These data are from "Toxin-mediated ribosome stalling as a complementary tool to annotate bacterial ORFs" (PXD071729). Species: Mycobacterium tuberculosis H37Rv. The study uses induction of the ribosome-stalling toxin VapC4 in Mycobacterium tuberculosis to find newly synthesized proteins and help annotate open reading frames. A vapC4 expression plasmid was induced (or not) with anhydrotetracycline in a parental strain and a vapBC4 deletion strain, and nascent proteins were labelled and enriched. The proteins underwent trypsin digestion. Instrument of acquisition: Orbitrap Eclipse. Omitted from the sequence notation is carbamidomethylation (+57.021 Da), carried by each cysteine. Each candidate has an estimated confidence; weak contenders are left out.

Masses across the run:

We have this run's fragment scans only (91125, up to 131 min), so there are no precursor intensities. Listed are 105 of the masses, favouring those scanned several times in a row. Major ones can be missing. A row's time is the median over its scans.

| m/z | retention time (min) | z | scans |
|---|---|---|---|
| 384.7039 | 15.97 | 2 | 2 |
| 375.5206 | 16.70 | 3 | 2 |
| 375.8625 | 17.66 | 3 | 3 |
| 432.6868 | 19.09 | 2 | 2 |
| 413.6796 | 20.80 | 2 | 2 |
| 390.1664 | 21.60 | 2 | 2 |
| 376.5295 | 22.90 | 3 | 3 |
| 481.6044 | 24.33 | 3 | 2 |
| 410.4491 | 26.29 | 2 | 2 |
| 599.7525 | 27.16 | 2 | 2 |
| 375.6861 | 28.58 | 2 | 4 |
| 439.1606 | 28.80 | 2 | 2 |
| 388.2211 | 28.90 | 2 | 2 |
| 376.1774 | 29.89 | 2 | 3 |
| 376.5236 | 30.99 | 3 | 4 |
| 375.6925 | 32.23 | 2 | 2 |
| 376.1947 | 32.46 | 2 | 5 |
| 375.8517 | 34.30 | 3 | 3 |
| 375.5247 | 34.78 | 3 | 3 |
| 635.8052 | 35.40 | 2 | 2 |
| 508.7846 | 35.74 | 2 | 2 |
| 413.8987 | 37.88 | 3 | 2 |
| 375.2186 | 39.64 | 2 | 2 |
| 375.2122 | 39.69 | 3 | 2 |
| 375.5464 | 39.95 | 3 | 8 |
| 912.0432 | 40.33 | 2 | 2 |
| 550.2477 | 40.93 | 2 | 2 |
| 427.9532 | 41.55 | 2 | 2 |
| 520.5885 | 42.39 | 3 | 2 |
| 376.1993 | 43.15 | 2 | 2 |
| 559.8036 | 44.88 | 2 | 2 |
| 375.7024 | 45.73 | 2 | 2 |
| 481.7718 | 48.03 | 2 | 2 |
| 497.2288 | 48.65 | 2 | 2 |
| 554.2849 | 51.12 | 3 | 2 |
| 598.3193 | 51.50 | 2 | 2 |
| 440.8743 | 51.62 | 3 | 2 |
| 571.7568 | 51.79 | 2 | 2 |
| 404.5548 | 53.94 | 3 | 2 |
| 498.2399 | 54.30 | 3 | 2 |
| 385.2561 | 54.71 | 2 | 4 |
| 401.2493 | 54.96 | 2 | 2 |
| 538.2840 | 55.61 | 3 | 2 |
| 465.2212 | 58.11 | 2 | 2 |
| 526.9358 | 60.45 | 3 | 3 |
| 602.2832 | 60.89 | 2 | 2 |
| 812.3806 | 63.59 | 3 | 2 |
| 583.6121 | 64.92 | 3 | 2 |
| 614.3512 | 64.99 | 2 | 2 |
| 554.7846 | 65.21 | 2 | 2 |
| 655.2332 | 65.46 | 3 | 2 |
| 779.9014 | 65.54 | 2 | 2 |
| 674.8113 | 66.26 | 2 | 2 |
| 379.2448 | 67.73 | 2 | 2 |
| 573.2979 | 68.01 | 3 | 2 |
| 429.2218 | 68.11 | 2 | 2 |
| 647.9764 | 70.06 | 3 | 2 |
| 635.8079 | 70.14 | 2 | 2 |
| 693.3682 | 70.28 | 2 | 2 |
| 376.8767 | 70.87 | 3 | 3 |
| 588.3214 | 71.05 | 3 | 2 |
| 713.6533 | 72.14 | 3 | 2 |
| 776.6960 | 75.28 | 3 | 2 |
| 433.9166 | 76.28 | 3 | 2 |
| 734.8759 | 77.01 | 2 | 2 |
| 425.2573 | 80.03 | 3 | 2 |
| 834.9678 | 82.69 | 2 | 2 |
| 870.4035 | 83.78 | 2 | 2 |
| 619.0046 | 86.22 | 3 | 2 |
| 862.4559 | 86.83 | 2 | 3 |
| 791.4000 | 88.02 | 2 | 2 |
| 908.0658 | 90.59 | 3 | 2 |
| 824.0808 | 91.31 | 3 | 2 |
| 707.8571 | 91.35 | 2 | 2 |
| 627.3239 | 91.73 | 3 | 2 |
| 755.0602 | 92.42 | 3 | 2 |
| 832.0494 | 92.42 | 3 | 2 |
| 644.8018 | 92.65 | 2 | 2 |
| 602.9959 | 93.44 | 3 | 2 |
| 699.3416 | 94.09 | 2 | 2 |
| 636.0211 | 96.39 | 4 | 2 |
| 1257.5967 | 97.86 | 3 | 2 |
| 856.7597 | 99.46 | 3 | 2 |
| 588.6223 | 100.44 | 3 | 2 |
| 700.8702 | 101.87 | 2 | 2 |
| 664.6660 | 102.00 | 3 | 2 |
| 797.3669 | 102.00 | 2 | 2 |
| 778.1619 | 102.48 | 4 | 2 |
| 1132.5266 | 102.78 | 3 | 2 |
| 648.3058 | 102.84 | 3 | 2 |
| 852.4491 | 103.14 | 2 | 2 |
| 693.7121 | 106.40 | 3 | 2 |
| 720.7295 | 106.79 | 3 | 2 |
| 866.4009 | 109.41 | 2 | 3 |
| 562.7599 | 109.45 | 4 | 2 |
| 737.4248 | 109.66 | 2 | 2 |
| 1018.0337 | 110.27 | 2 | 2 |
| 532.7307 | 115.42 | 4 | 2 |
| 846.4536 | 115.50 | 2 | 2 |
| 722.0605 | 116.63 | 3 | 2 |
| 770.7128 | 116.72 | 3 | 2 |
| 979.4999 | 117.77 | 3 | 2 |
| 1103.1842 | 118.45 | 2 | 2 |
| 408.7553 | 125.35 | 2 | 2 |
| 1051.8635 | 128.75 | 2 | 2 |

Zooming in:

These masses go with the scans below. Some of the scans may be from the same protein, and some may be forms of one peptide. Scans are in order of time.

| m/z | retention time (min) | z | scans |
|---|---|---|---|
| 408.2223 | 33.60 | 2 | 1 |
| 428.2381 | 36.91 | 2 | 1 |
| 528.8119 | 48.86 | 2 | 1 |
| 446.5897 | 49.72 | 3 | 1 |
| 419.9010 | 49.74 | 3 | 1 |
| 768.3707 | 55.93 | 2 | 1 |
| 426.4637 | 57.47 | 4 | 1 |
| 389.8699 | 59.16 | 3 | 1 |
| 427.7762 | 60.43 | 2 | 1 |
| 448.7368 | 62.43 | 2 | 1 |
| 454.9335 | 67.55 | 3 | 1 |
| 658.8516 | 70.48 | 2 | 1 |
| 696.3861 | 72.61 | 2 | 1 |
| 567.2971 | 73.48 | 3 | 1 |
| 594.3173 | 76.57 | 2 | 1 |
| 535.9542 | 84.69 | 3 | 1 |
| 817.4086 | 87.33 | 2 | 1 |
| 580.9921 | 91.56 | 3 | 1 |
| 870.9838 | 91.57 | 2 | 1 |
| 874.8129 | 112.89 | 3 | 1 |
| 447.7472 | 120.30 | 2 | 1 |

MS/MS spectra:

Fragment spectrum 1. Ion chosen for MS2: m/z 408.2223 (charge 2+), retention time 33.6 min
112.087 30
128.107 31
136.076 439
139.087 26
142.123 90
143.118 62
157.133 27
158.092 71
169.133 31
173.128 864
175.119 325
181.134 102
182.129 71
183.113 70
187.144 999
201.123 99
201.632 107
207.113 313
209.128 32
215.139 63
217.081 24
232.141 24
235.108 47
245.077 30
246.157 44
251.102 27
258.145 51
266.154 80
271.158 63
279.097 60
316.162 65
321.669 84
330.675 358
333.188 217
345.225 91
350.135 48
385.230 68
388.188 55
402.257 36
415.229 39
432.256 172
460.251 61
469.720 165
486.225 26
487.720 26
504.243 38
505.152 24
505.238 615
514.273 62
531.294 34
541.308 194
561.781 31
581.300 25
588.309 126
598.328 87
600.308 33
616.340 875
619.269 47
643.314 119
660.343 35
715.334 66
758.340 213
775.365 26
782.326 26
Best match: QVGADLGR (fairly confident, 90%)
From: Esterase LipI (lipI, P71668)
Assignments:
ion	m/z
R-NH3 immonium	112.087
y1-NH3+	158.092
y1+	175.119
y2+	232.141
y3+	345.225
y4+	460.251
y5+	531.294
y6+	588.309

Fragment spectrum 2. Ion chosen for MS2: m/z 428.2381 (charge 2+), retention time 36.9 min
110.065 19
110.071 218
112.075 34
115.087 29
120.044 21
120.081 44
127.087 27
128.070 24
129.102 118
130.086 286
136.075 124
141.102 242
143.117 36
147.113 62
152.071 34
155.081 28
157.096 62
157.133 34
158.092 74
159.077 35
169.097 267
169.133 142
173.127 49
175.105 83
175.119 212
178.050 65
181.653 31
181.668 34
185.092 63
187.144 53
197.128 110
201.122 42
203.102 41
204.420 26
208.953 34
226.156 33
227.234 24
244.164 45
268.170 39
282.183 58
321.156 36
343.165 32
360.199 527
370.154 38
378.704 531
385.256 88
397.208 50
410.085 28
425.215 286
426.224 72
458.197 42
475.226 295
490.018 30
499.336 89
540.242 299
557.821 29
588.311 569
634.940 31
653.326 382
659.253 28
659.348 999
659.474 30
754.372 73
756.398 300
Best match: VPALDGQR (confident, 99%)
From: Probable sulfatase (atsG, Q6MX51)
Assignments:
ion	m/z
internal PA-CO	141.102
y1-NH3+	158.092
internal PA	169.097
a2+	169.133
y1+	175.119
b2+	197.128
internal PAL	282.183
y3+	360.199
y7++	378.704
internal PALD	397.208
y4-NH3+	458.197
y4+	475.226
y5+	588.311
y6+	659.348
y7+	756.398

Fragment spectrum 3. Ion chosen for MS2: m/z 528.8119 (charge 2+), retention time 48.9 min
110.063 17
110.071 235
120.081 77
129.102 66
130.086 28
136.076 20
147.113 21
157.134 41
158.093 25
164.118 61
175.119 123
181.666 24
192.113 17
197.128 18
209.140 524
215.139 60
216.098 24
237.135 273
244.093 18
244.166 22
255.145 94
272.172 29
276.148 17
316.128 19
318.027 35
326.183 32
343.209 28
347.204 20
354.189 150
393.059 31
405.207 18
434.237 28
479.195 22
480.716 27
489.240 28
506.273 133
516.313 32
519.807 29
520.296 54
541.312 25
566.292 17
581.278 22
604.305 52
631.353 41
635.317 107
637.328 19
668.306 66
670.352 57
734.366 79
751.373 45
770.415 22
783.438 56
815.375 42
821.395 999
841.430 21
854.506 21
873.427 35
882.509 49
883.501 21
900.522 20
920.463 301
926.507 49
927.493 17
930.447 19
Best match: LGVRDEIVR (fairly confident, 90%)
From: RNA helicase (rhlE, O05855)
Assignments:
ion	m/z
y1-NH3+	158.093
y1+	175.119
y4+	516.313
precursor-H2O++	519.807
precursor-NH3++	520.296
b5+	541.312
y5+	631.353
b6+	670.352
y6-NH3+	770.415
b7+	783.438
a8+	854.506
b8+	882.509
y8-NH3+	926.507
Probably co-isolated: HVWEYAPR, 2+, precursor 529.26. Ions: b2+ 237.135, y2+ 272.172, y3+ 343.209, y4+ 506.273, y5+ 635.317, y6+ 821.395, y7+ 920.463

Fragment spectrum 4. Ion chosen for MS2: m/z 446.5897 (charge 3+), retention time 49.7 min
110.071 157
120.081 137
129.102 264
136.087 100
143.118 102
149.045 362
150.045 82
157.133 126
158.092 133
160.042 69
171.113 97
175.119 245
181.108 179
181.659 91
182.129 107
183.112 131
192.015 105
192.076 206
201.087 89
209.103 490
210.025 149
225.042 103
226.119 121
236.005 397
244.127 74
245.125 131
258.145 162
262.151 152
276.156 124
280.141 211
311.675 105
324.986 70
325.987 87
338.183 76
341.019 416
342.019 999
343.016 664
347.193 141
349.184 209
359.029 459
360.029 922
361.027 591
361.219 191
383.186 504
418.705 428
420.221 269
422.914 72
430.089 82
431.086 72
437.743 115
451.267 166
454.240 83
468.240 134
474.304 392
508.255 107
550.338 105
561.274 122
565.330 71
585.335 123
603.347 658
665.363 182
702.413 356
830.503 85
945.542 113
Best match: AHALDKVELVSR (confident, 99%)
From: RNA helicase (rhlE, O05855)
Assignments:
ion	m/z
H immonium	110.071
y1-NH3+	158.092
y1+	175.119
a2+	181.108
b2+	209.103
y2-NH3+	245.125
y2+	262.151
b3+	280.141
y3+	361.219
y4+	474.304
b5+	508.255
y10++	565.330
y5-H2O+	585.335
y5+	603.347
y6+	702.413
y7+	830.503
y8+	945.542

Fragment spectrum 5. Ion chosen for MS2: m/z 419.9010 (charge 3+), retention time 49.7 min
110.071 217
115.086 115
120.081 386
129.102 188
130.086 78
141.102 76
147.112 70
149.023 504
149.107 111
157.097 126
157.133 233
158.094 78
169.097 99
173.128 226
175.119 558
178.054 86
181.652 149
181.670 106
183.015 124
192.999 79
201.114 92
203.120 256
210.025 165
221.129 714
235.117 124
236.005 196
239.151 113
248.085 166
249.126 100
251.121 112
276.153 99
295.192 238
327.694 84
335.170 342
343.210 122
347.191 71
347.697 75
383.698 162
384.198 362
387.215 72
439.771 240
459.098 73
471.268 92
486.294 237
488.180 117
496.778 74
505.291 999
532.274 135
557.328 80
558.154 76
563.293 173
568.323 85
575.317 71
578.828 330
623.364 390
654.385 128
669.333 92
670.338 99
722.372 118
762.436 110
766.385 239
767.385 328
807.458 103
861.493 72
Best match: TFMVRPTHIR (confident, 99%)
From: RNA helicase (rhlE, O05855)
Assignments:
ion	m/z
H immonium	110.071
F immonium	120.081
y1-NH3+	158.094
y1+	175.119
a2+	221.129
b2+	249.126
internal MVR	387.215
y7++	439.771
y8-NH3++	496.778
y8++	505.291
y9++	578.828
y5+	623.364
y6-NH3+	762.436

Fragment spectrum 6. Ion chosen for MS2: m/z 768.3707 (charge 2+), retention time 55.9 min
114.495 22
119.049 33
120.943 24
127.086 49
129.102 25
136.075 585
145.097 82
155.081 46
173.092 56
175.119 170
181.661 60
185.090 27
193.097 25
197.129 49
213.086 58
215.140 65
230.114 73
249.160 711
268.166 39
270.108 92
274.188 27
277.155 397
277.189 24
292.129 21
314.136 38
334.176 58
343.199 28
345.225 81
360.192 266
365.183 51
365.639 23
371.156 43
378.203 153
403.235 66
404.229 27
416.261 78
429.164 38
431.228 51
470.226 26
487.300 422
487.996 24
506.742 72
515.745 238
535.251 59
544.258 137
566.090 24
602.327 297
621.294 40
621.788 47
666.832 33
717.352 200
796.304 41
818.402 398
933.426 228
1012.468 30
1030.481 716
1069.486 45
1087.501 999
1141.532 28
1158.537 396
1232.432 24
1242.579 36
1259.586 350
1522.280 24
Best match: YLTAGPDTDDAAAVR (confident, 99%)
From: RNA helicase (rhlE, O05855)
Assignments:
ion	m/z
internal GP-CO	127.086
Y immonium	136.075
internal TA-CO	145.097
internal GP	155.081
internal TA	173.092
y1+	175.119
internal PD-CO	185.090
internal LT-H2O	197.129
internal PD	213.086
internal LT	215.140
internal TAG	230.114
a2+	249.160
internal GPD	270.108
y2+	274.188
b2+	277.155
internal PDT	314.136
internal LTAG	343.199
y3+	345.225
b3-H2O+	360.192
internal GPDT	371.156
b3+	378.203
y4+	416.261
internal PDTD	429.164
b4-H2O+	431.228
y5+	487.300
y10-H2O++	506.742
y10++	515.745
y11-H2O++	535.251
y11++	544.258
y6+	602.327
y13-H2O++	621.294
y13-NH3++	621.788
y7+	717.352
y8+	818.402
y9+	933.426
y10-H2O+	1012.468
y10+	1030.481
y11-H2O+	1069.486
y11+	1087.501
y12+	1158.537
y13+	1259.586

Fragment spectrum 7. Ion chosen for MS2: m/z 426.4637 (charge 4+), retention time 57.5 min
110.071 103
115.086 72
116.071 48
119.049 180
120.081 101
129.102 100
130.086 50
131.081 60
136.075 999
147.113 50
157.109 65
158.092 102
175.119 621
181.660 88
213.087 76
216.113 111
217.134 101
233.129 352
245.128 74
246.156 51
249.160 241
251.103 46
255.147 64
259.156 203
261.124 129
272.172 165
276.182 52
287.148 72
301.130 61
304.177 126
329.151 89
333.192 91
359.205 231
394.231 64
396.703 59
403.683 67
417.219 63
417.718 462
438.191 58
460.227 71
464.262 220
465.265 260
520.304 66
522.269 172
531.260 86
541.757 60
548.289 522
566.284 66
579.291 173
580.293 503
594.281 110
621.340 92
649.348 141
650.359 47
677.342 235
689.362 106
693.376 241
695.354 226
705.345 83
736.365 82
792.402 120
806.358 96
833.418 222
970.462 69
Best match: YLGVYHHPDVYSPR (confident, 99%)
From: Probable sulfatase (atsG, Q6MX51)
Assignments:
ion	m/z
H immonium	110.071
Y immonium	136.075
y1-H2O+	157.109
y1-NH3+	158.092
y1+	175.119
a2+	249.160
y2-NH3+	255.147
y2+	272.172
y3+	359.205
internal YHH	438.191
y4+	522.269
b9++	541.757
y5+	621.340
y6+	736.365
y7+	833.418

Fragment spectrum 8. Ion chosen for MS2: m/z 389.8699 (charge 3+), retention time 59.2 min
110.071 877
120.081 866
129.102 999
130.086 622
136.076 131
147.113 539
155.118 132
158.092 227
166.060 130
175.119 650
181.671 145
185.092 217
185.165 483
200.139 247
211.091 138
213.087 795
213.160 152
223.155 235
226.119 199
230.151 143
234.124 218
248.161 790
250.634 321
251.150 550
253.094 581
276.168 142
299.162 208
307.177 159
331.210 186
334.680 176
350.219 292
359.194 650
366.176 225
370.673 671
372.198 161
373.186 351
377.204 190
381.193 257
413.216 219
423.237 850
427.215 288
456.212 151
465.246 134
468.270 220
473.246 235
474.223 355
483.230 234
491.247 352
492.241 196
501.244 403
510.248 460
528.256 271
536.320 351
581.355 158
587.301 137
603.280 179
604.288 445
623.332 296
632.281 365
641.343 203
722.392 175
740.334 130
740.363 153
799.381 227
Best match: DRGATMIFTR (confident, 99%)
From: RNA helicase (rhlE, O05855)
Assignments:
ion	m/z
F immonium	120.081
y1-NH3+	158.092
y1+	175.119
y2+	276.168
b7++	373.186
y3+	423.237
a5+	473.246
b5-H2O+	483.230
b5+	501.244
y4+	536.320
a6+	604.288
b6+	632.281
Probably co-isolated: VLHDKFPDLNETK, 4+, precursor 389.71. Ions: y1+ 147.113, b2+ 213.160, y2+ 248.161, b3+ 350.219, y3+ 377.204, b4+ 465.246, y4+ 491.247

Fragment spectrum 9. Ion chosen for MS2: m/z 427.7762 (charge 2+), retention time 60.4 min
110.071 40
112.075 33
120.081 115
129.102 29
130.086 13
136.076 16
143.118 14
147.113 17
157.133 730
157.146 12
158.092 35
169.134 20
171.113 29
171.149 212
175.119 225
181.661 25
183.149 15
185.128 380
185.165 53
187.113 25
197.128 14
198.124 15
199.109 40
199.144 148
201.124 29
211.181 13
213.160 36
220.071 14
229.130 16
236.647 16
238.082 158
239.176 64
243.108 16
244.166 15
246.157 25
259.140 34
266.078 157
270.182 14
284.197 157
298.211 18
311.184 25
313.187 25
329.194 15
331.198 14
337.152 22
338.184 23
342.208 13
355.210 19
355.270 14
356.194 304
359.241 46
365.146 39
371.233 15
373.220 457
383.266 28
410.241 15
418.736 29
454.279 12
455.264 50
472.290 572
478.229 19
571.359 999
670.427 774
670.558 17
Best match: ALVVVPTR (confident, 99%)
From: RNA helicase (rhlE, O05855)
Assignments:
ion	m/z
a2+	157.133
y1-NH3+	158.092
internal VP-CO	169.134
internal PT-CO	171.113
internal VV-CO	171.149
y1+	175.119
b2+	185.128
internal LV-CO	185.165
internal VP	197.128
internal PT	199.109
internal VV	199.144
internal LV	213.160
y4++	236.647
y2-NH3+	259.140
b3+	284.197
internal VVV	298.211
y3-H2O+	355.210
a4+	355.270
y3-NH3+	356.194
y3+	373.220
b4+	383.266
y4-H2O+	454.279
y4-NH3+	455.264
y4+	472.290
y5+	571.359
y6+	670.427

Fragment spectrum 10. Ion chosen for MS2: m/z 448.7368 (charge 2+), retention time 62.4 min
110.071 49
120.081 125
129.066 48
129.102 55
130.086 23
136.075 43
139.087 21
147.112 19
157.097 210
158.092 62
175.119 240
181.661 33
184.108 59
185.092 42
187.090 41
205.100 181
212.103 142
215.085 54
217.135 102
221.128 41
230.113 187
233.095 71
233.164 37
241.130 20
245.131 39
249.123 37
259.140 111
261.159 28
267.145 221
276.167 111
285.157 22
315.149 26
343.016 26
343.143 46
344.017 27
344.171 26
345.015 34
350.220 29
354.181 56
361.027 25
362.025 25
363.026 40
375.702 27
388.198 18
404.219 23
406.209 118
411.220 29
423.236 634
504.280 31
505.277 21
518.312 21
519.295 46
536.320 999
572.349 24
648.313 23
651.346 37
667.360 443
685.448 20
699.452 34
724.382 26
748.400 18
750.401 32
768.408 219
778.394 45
Against scan 8, this peptide measures about 271.13 Da lighter. The peaks in common include that scan's y1+, y2+, y3+ and y4+. Shifted by that mass: that scan's b5+ to 230.113 (b3+ here).
Best match: GATMIFTR (confident, 99%)
From: RNA helicase (rhlE, O05855)
Assignments:
ion	m/z
F immonium	120.081
b2+	129.066
y1-NH3+	158.092
y1+	175.119
internal TM-CO	205.100
b3-H2O+	212.103
internal TM-H2O	215.085
internal MI-CO	217.135
internal FT-CO	221.128
b3+	230.113
internal TM	233.095
internal IF-CO	233.164
internal MI	245.131
internal FT	249.123
y2-NH3+	259.140
internal IF	261.159
y2+	276.167
b4-H2O+	343.143
y6-H2O++	375.702
y3-NH3+	406.209
y7-H2O++	411.220
y3+	423.236
y4-H2O+	518.312
y4-NH3+	519.295
y4+	536.320
y5+	667.360
y6-H2O+	750.401
y6+	768.408

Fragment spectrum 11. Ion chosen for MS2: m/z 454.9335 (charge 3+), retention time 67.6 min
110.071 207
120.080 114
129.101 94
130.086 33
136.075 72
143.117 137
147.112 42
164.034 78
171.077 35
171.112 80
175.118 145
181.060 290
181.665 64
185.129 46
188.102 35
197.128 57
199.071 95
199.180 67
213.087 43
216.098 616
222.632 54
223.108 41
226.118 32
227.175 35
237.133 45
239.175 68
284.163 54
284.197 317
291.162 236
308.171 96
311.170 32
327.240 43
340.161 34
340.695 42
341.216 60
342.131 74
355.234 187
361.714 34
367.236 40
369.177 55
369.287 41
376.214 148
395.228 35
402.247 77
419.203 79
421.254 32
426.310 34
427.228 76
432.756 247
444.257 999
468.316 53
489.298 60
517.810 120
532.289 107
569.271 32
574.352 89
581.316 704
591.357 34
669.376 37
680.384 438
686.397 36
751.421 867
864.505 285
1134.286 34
Best match: SQLGLIAVHPATR (confident, 99%)
From: Probable redox regulatory protein Rv0495c (Rv0495c, P9WKU5)
Assignments:
ion	m/z
H immonium	110.071
internal LG-CO	143.117
internal LG	171.112
y1+	175.118
internal IA	185.129
a2+	188.102
b2-NH3+	199.071
internal LI-CO	199.180
b2+	216.098
y4++	222.632
internal LI	227.175
internal VH	237.133
internal LGL	284.197
y5++	291.162
internal AVH	308.171
b3-H2O+	311.170
y6++	340.695
internal GLIA	355.234
b4-NH3+	369.177
y7++	376.214
internal IAVH	421.254
y4-NH3+	427.228
y8++	432.756
y4+	444.257
y9++	489.298
y10++	517.810
y11++	574.352
y5+	581.316
y6+	680.384
y7+	751.421
y8+	864.505

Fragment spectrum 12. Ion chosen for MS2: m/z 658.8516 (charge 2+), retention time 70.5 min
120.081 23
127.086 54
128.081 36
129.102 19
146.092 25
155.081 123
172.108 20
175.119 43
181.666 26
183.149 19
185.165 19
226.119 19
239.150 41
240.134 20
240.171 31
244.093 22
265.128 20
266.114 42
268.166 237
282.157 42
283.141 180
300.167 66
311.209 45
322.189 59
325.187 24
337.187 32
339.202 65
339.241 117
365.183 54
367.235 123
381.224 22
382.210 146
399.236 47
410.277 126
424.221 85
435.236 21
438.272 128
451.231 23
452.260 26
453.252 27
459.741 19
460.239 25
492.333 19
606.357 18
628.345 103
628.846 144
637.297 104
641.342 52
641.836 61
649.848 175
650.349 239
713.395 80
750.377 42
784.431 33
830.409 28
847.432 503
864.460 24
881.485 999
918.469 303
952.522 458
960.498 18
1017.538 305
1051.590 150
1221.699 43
Best match: QK[+43.0058]VAPLGEEFR (fairly confident, 90%)
From: Apolipoprotein A-I (APOA1, P15497, Bos taurus), a common contaminant
Assignments:
ion	m/z
F immonium	120.081
y1+	175.119
internal VAP	268.166
b2-H2O+	282.157
b2-NH3+	283.141
b2+	300.167
y2+	322.189
internal APLG	339.202
b3-H2O+	381.224
b3-NH3+	382.210
b3+	399.236
y7++	424.221
y3+	451.231
b4-H2O+	452.260
y8++	459.741
y5+	637.297
precursor-H2O++	649.848
precursor-H2O++ M+1	650.349
y6+	750.377
y7-NH3+	830.409
y7+	847.432
y8+	918.469
y9+	1017.538

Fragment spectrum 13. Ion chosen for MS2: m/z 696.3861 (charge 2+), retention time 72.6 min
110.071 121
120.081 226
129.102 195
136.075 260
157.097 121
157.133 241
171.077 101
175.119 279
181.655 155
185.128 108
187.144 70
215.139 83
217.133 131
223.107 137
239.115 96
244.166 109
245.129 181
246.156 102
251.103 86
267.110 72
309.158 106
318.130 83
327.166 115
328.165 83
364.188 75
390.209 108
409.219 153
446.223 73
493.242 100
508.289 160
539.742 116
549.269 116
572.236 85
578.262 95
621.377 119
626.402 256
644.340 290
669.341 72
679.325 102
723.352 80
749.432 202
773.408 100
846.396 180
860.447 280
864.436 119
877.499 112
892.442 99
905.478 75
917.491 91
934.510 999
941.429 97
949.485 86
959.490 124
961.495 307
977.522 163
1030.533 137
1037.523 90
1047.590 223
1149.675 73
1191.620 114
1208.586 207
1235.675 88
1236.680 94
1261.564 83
Best match: GVSTLGQQIVYAR (confident, 99%)
From: Acyl-CoA dehydrogenase IpdE1 (ipdE1, I6Y3V5)
Assignments:
ion	m/z
a2+	129.102
Y immonium	136.075
b2+	157.097
y1+	175.119
y2+	246.156
b4-H2O+	327.166
y3+	409.219
y4+	508.289
y5+	621.377
y6+	749.432
y8-NH3+	917.491
y8+	934.510
y9+	1047.590
y11+	1235.675
y11+ M+1	1236.680
Probably co-isolated: TTDVLSDTDVSLK, 2+, precursor 697.36. Ions: b3+ 318.130, y8+ 864.436, y9+ 977.522, y11+ 1191.620

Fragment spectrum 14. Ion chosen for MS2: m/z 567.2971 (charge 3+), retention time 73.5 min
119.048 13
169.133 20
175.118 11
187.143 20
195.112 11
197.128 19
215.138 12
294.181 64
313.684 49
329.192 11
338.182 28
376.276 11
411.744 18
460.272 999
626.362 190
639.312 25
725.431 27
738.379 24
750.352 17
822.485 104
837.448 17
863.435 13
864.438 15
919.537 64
Best match: QHAVGADAIVVSVDYR (fairly confident, 90%)
From: Esterase LipI (lipI, P71668)
Assignments:
ion	m/z
y1+	175.118
y2+	338.182
y5+	639.312
y6+	738.379
b8+	750.352
y7+	837.448
b9+	863.435
Probably co-isolated: LTPPVPSIPGR, 2+, precursor 567.34. Ions: b2+ 215.138, y3+ 329.192, y6+ 626.362, y7+ 725.431, y8+ 822.485, y9+ 919.537

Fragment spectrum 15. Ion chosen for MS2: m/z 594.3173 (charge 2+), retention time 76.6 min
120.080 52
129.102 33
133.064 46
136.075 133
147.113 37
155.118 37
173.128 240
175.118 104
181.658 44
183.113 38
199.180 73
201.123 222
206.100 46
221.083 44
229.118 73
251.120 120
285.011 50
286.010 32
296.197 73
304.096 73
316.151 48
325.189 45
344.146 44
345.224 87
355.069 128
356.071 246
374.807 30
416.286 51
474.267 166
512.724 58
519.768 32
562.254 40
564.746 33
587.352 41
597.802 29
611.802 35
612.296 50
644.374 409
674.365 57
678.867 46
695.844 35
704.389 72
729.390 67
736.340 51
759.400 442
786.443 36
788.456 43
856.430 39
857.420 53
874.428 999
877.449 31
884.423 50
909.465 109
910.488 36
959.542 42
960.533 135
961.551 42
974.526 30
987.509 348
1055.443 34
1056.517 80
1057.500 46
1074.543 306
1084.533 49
Best match: LSIDDGIEAVR (confident, 99%)
From: Esterase LipI (lipI, P71668)
Assignments:
ion	m/z
a2+	173.128
y1+	175.118
b2-H2O+	183.113
b2+	201.123
internal ID	229.118
b3-H2O+	296.197
internal SID	316.151
internal IDD	344.146
y3+	345.224
y4+	474.267
y5+	587.352
y6+	644.374
y7+	759.400
y8+	874.428
y9+	987.509
y10+	1074.543

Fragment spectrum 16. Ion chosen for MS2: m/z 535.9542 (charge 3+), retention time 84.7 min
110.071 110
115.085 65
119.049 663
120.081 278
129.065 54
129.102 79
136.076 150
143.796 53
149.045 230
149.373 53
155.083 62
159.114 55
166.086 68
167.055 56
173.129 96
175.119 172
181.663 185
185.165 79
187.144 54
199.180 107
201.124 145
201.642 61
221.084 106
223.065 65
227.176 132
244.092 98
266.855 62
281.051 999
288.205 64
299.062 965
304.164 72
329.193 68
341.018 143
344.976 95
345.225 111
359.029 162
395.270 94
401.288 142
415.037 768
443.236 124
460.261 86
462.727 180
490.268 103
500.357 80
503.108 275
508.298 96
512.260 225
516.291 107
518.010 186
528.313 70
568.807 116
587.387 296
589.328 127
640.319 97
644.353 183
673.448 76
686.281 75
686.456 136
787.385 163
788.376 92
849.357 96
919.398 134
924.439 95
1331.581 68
Best match: ENLLIVHW[+3.9949]HDLGR (tentative, 40%)
From: Probable sulfatase (atsG, Q6MX51), if the peptide is right
Assignments:
ion	m/z
H immonium	110.071
y1+	175.119
b2+	244.092
y3+	345.225
y7++	462.727
y8++	512.260
y9++	568.807
y6+	787.385
y7+	924.439

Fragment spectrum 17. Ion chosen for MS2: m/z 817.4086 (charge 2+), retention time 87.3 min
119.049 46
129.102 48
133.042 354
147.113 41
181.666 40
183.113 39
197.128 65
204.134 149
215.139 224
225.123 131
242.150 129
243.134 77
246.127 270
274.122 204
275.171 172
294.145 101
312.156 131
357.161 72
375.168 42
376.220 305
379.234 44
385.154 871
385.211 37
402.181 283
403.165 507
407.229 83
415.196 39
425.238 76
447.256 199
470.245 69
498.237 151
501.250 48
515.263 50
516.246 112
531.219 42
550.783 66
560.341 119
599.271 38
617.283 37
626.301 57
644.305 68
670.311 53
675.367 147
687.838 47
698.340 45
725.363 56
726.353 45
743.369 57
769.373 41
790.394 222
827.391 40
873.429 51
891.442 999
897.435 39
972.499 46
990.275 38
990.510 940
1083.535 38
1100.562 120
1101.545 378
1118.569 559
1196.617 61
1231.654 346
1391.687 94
Best match: ELCLQVTDDLATAGK (confident, 99%)
From: RNA helicase (rhlE, O05855)
Assignments:
ion	m/z
y1-H2O+	129.102
C(cam) immonium	133.042
y1+	147.113
y2+	204.134
a2+	215.139
b2-H2O+	225.123
internal LQ	242.150
b2+	243.134
internal LC-CO	246.127
internal LC	274.122
y3+	275.171
a3+	375.168
y4+	376.220
b3-H2O+	385.154
internal CLQ	402.181
b3+	403.165
y5+	447.256
b4-H2O+	498.237
internal CLQV	501.250
internal LCLQ	515.263
b4+	516.246
y11-H2O++	550.783
y6+	560.341
b5-H2O+	626.301
b5+	644.305
y7+	675.367
y13-NH3++	687.838
b6-H2O+	725.363
b6-NH3+	726.353
b6+	743.369
y8+	790.394
b7-NH3+	827.391
y9-H2O+	873.429
y9+	891.442
y10-H2O+	972.499
y10+	990.510
y11-H2O+	1100.562
y11-NH3+	1101.545
y11+	1118.569
y12+	1231.654
y13+	1391.687

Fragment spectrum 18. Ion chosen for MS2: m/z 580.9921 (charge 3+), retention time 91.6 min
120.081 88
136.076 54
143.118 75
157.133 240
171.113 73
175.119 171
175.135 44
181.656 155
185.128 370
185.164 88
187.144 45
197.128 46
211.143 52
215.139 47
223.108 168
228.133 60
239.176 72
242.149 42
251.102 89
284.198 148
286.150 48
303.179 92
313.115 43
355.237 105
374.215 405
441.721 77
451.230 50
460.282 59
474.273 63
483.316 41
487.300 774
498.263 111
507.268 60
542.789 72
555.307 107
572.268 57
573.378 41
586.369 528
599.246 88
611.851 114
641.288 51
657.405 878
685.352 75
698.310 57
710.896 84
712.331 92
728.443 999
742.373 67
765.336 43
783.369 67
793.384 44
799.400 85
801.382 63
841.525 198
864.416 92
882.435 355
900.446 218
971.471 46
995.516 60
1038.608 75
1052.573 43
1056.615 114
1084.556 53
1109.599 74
Best match: IAVAGDSAGGTIAAVIAQR (confident, 99%)
From: Esterase LipI (lipI, P71668)
Assignments:
ion	m/z
internal AV-CO	143.118
a2+	157.133
internal AV	171.113
y1+	175.119
b2+	185.128
internal TI-CO	187.144
internal TI-H2O	197.128
internal TI	215.139
internal VAG	228.133
internal AVA	242.149
b3+	284.198
y2-NH3+	286.150
y2+	303.179
b4+	355.237
y3+	374.215
y4+	487.300
y5+	586.369
y6+	657.405
b8+	685.352
y7+	728.443
b9+	742.373
b10+	799.400
y8+	841.525
b11-H2O+	882.435
b11+	900.446
b12-H2O+	995.516
y11-H2O+	1038.608
y11+	1056.615
b13+	1084.556

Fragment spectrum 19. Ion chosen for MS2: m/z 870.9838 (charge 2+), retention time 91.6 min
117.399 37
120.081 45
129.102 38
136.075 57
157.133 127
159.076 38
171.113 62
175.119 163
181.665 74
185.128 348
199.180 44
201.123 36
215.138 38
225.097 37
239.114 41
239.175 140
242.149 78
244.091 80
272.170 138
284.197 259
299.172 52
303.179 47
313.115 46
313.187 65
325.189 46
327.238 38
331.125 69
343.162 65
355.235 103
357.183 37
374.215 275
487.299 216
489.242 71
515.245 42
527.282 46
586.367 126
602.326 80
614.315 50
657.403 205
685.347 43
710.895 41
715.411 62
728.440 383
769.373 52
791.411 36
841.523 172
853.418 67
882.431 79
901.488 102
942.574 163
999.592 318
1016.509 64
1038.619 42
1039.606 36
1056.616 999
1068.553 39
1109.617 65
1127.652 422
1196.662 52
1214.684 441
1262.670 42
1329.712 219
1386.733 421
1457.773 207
Same neutral mass as scan 18, at another charge and at about the same time. Recurring here: scan 18's y2+, y3+, y4+, y5+, y6+, y7+, y8+ and y11+.
Best match: IAVAGDSAGGTIAAVIAQR (confident, 99%)
From: Esterase LipI (lipI, P71668)
Assignments:
ion	m/z
a2+	157.133
internal SA	159.076
internal AV	171.113
y1+	175.119
b2+	185.128
internal TI	215.138
internal AVA	242.149
internal AGD	244.091
b3+	284.197
internal AVAG	299.172
y2+	303.179
internal IAQ	313.187
a4+	327.238
internal AGDS	331.125
internal VAGD	343.162
b4+	355.235
y3+	374.215
y4+	487.299
b6+	527.282
y5+	586.367
b7+	614.315
y6+	657.403
b8+	685.347
y7+	728.440
y8+	841.523
b11-H2O+	882.431
y9+	942.574
y10+	999.592
y11+	1056.616
y12+	1127.652
y13+	1214.684
y14+	1329.712
y15+	1386.733
y16+	1457.773

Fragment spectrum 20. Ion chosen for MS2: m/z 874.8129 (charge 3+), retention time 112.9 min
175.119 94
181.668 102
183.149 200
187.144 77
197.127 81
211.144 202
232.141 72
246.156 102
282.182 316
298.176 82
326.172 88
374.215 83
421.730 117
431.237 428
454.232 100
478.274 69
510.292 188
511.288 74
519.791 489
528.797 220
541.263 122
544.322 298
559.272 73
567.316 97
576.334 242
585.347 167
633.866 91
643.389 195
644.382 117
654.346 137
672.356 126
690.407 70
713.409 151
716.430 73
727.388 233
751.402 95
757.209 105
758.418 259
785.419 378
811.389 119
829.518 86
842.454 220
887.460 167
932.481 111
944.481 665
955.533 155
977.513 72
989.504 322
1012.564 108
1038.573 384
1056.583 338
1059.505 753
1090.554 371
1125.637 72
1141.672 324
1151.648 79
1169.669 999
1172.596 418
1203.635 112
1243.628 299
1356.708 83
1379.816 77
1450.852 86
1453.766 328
Best match: RPFAIQELTLPLALDGEDVIGQAR (confident, 99%)
From: RNA helicase (rhlE, O05855)
Assignments:
ion	m/z
y1+	175.119
internal LP-CO	183.149
internal LP	211.144
y2+	246.156
internal PLA	282.182
y3+	374.215
b7++	421.730
y4+	431.237
b8++	478.274
internal PLALD	510.292
b9-H2O++	519.791
b9++	528.797
y5+	544.322
internal PLALDG	567.316
b10-H2O++	576.334
b5+	585.347
b11++	633.866
y6+	643.389
b12++	690.407
b6+	713.409
y14++	727.388
y7+	758.418
b7+	842.454
y8+	887.460
y9+	944.481
b8+	955.533
b9-H2O+	1038.573
b9+	1056.583
y10+	1059.505
a10+	1141.672
b10-H2O+	1151.648
b10+	1169.669
y11+	1172.596
y12+	1243.628
y13+	1356.708
b12+	1379.816
b13+	1450.852
y14+	1453.766
Probably co-isolated: TIADTGIPVTPVEQLTGFPEVLDGR, 3+, precursor 875.80. Ions: y2+ 232.141, b6+ 559.272, b7+ 672.356, y7+ 785.419, y8+ 932.481, y9+ 989.504, y10+ 1090.554, y11+ 1203.635

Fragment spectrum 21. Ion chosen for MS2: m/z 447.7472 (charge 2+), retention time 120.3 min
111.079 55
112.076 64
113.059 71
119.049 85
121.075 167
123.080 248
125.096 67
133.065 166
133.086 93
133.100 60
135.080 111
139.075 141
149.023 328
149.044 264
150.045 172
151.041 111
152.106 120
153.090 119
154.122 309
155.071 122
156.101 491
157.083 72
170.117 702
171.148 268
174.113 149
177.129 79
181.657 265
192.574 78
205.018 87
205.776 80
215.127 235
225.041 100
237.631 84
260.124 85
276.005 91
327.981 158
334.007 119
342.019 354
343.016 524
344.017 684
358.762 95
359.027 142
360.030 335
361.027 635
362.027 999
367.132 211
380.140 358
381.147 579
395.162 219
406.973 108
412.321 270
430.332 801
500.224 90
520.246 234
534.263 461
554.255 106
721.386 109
Best match: not identified

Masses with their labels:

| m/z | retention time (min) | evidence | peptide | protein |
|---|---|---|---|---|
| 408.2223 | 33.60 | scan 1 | QVGADLGR | lipI |
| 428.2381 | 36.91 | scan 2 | VPALDGQR | atsG |
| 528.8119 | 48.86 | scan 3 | LGVRDEIVR | rhlE |
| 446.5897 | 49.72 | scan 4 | AHALDKVELVSR | rhlE |
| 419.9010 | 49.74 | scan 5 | TFMVRPTHIR | rhlE |
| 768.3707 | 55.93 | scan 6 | YLTAGPDTDDAAAVR | rhlE |
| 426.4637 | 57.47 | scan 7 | YLGVYHHPDVYSPR | atsG |
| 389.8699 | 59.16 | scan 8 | DRGATMIFTR | rhlE |
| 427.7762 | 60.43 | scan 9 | ALVVVPTR | rhlE |
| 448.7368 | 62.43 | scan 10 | GATMIFTR | rhlE |
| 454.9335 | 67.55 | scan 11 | SQLGLIAVHPATR | Rv0495c |
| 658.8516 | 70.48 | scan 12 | QK[+43.0058]VAPLGEEFR | APOA1 of Bos taurus, a contaminant |
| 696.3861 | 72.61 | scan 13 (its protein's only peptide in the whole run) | GVSTLGQQIVYAR | ipdE1 (rests on one peptide) |
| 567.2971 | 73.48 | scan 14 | QHAVGADAIVVSVDYR | lipI |
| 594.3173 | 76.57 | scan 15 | LSIDDGIEAVR | lipI |
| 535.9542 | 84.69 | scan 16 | ENLLIVHW[+3.9949]HDLGR (only a guess) | atsG, if the peptide is right |
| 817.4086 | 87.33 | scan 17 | ELCLQVTDDLATAGK | rhlE |
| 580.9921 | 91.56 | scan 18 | IAVAGDSAGGTIAAVIAQR | lipI |
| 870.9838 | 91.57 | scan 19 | IAVAGDSAGGTIAAVIAQR | lipI |
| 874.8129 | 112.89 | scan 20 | RPFAIQELTLPLALDGEDVIGQAR | rhlE |
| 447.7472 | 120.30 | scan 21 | unlabelled | - |

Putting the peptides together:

- Scans 1, 14, 15, 18 and 19: 4 peptides of Esterase LipI (lipI, P71668). These scans cover residues 29-39, 109-124 and 151-177 of its 320 residues.
- Scans 2 and 7: 2 peptides of Probable sulfatase (atsG, Q6MX51). These scans cover residues 24-37 and 146-153 of its 465 residues. Scan 16 may belong here too.
- Scans 3, 4, 5, 6, 8, 9, 10, 17 and 20: 9 peptides of RNA helicase (rhlE, O05855). These scans cover residues 15-23, 32-55, 87-124, 223-232, 252-263 and 269-278 of its 527 residues.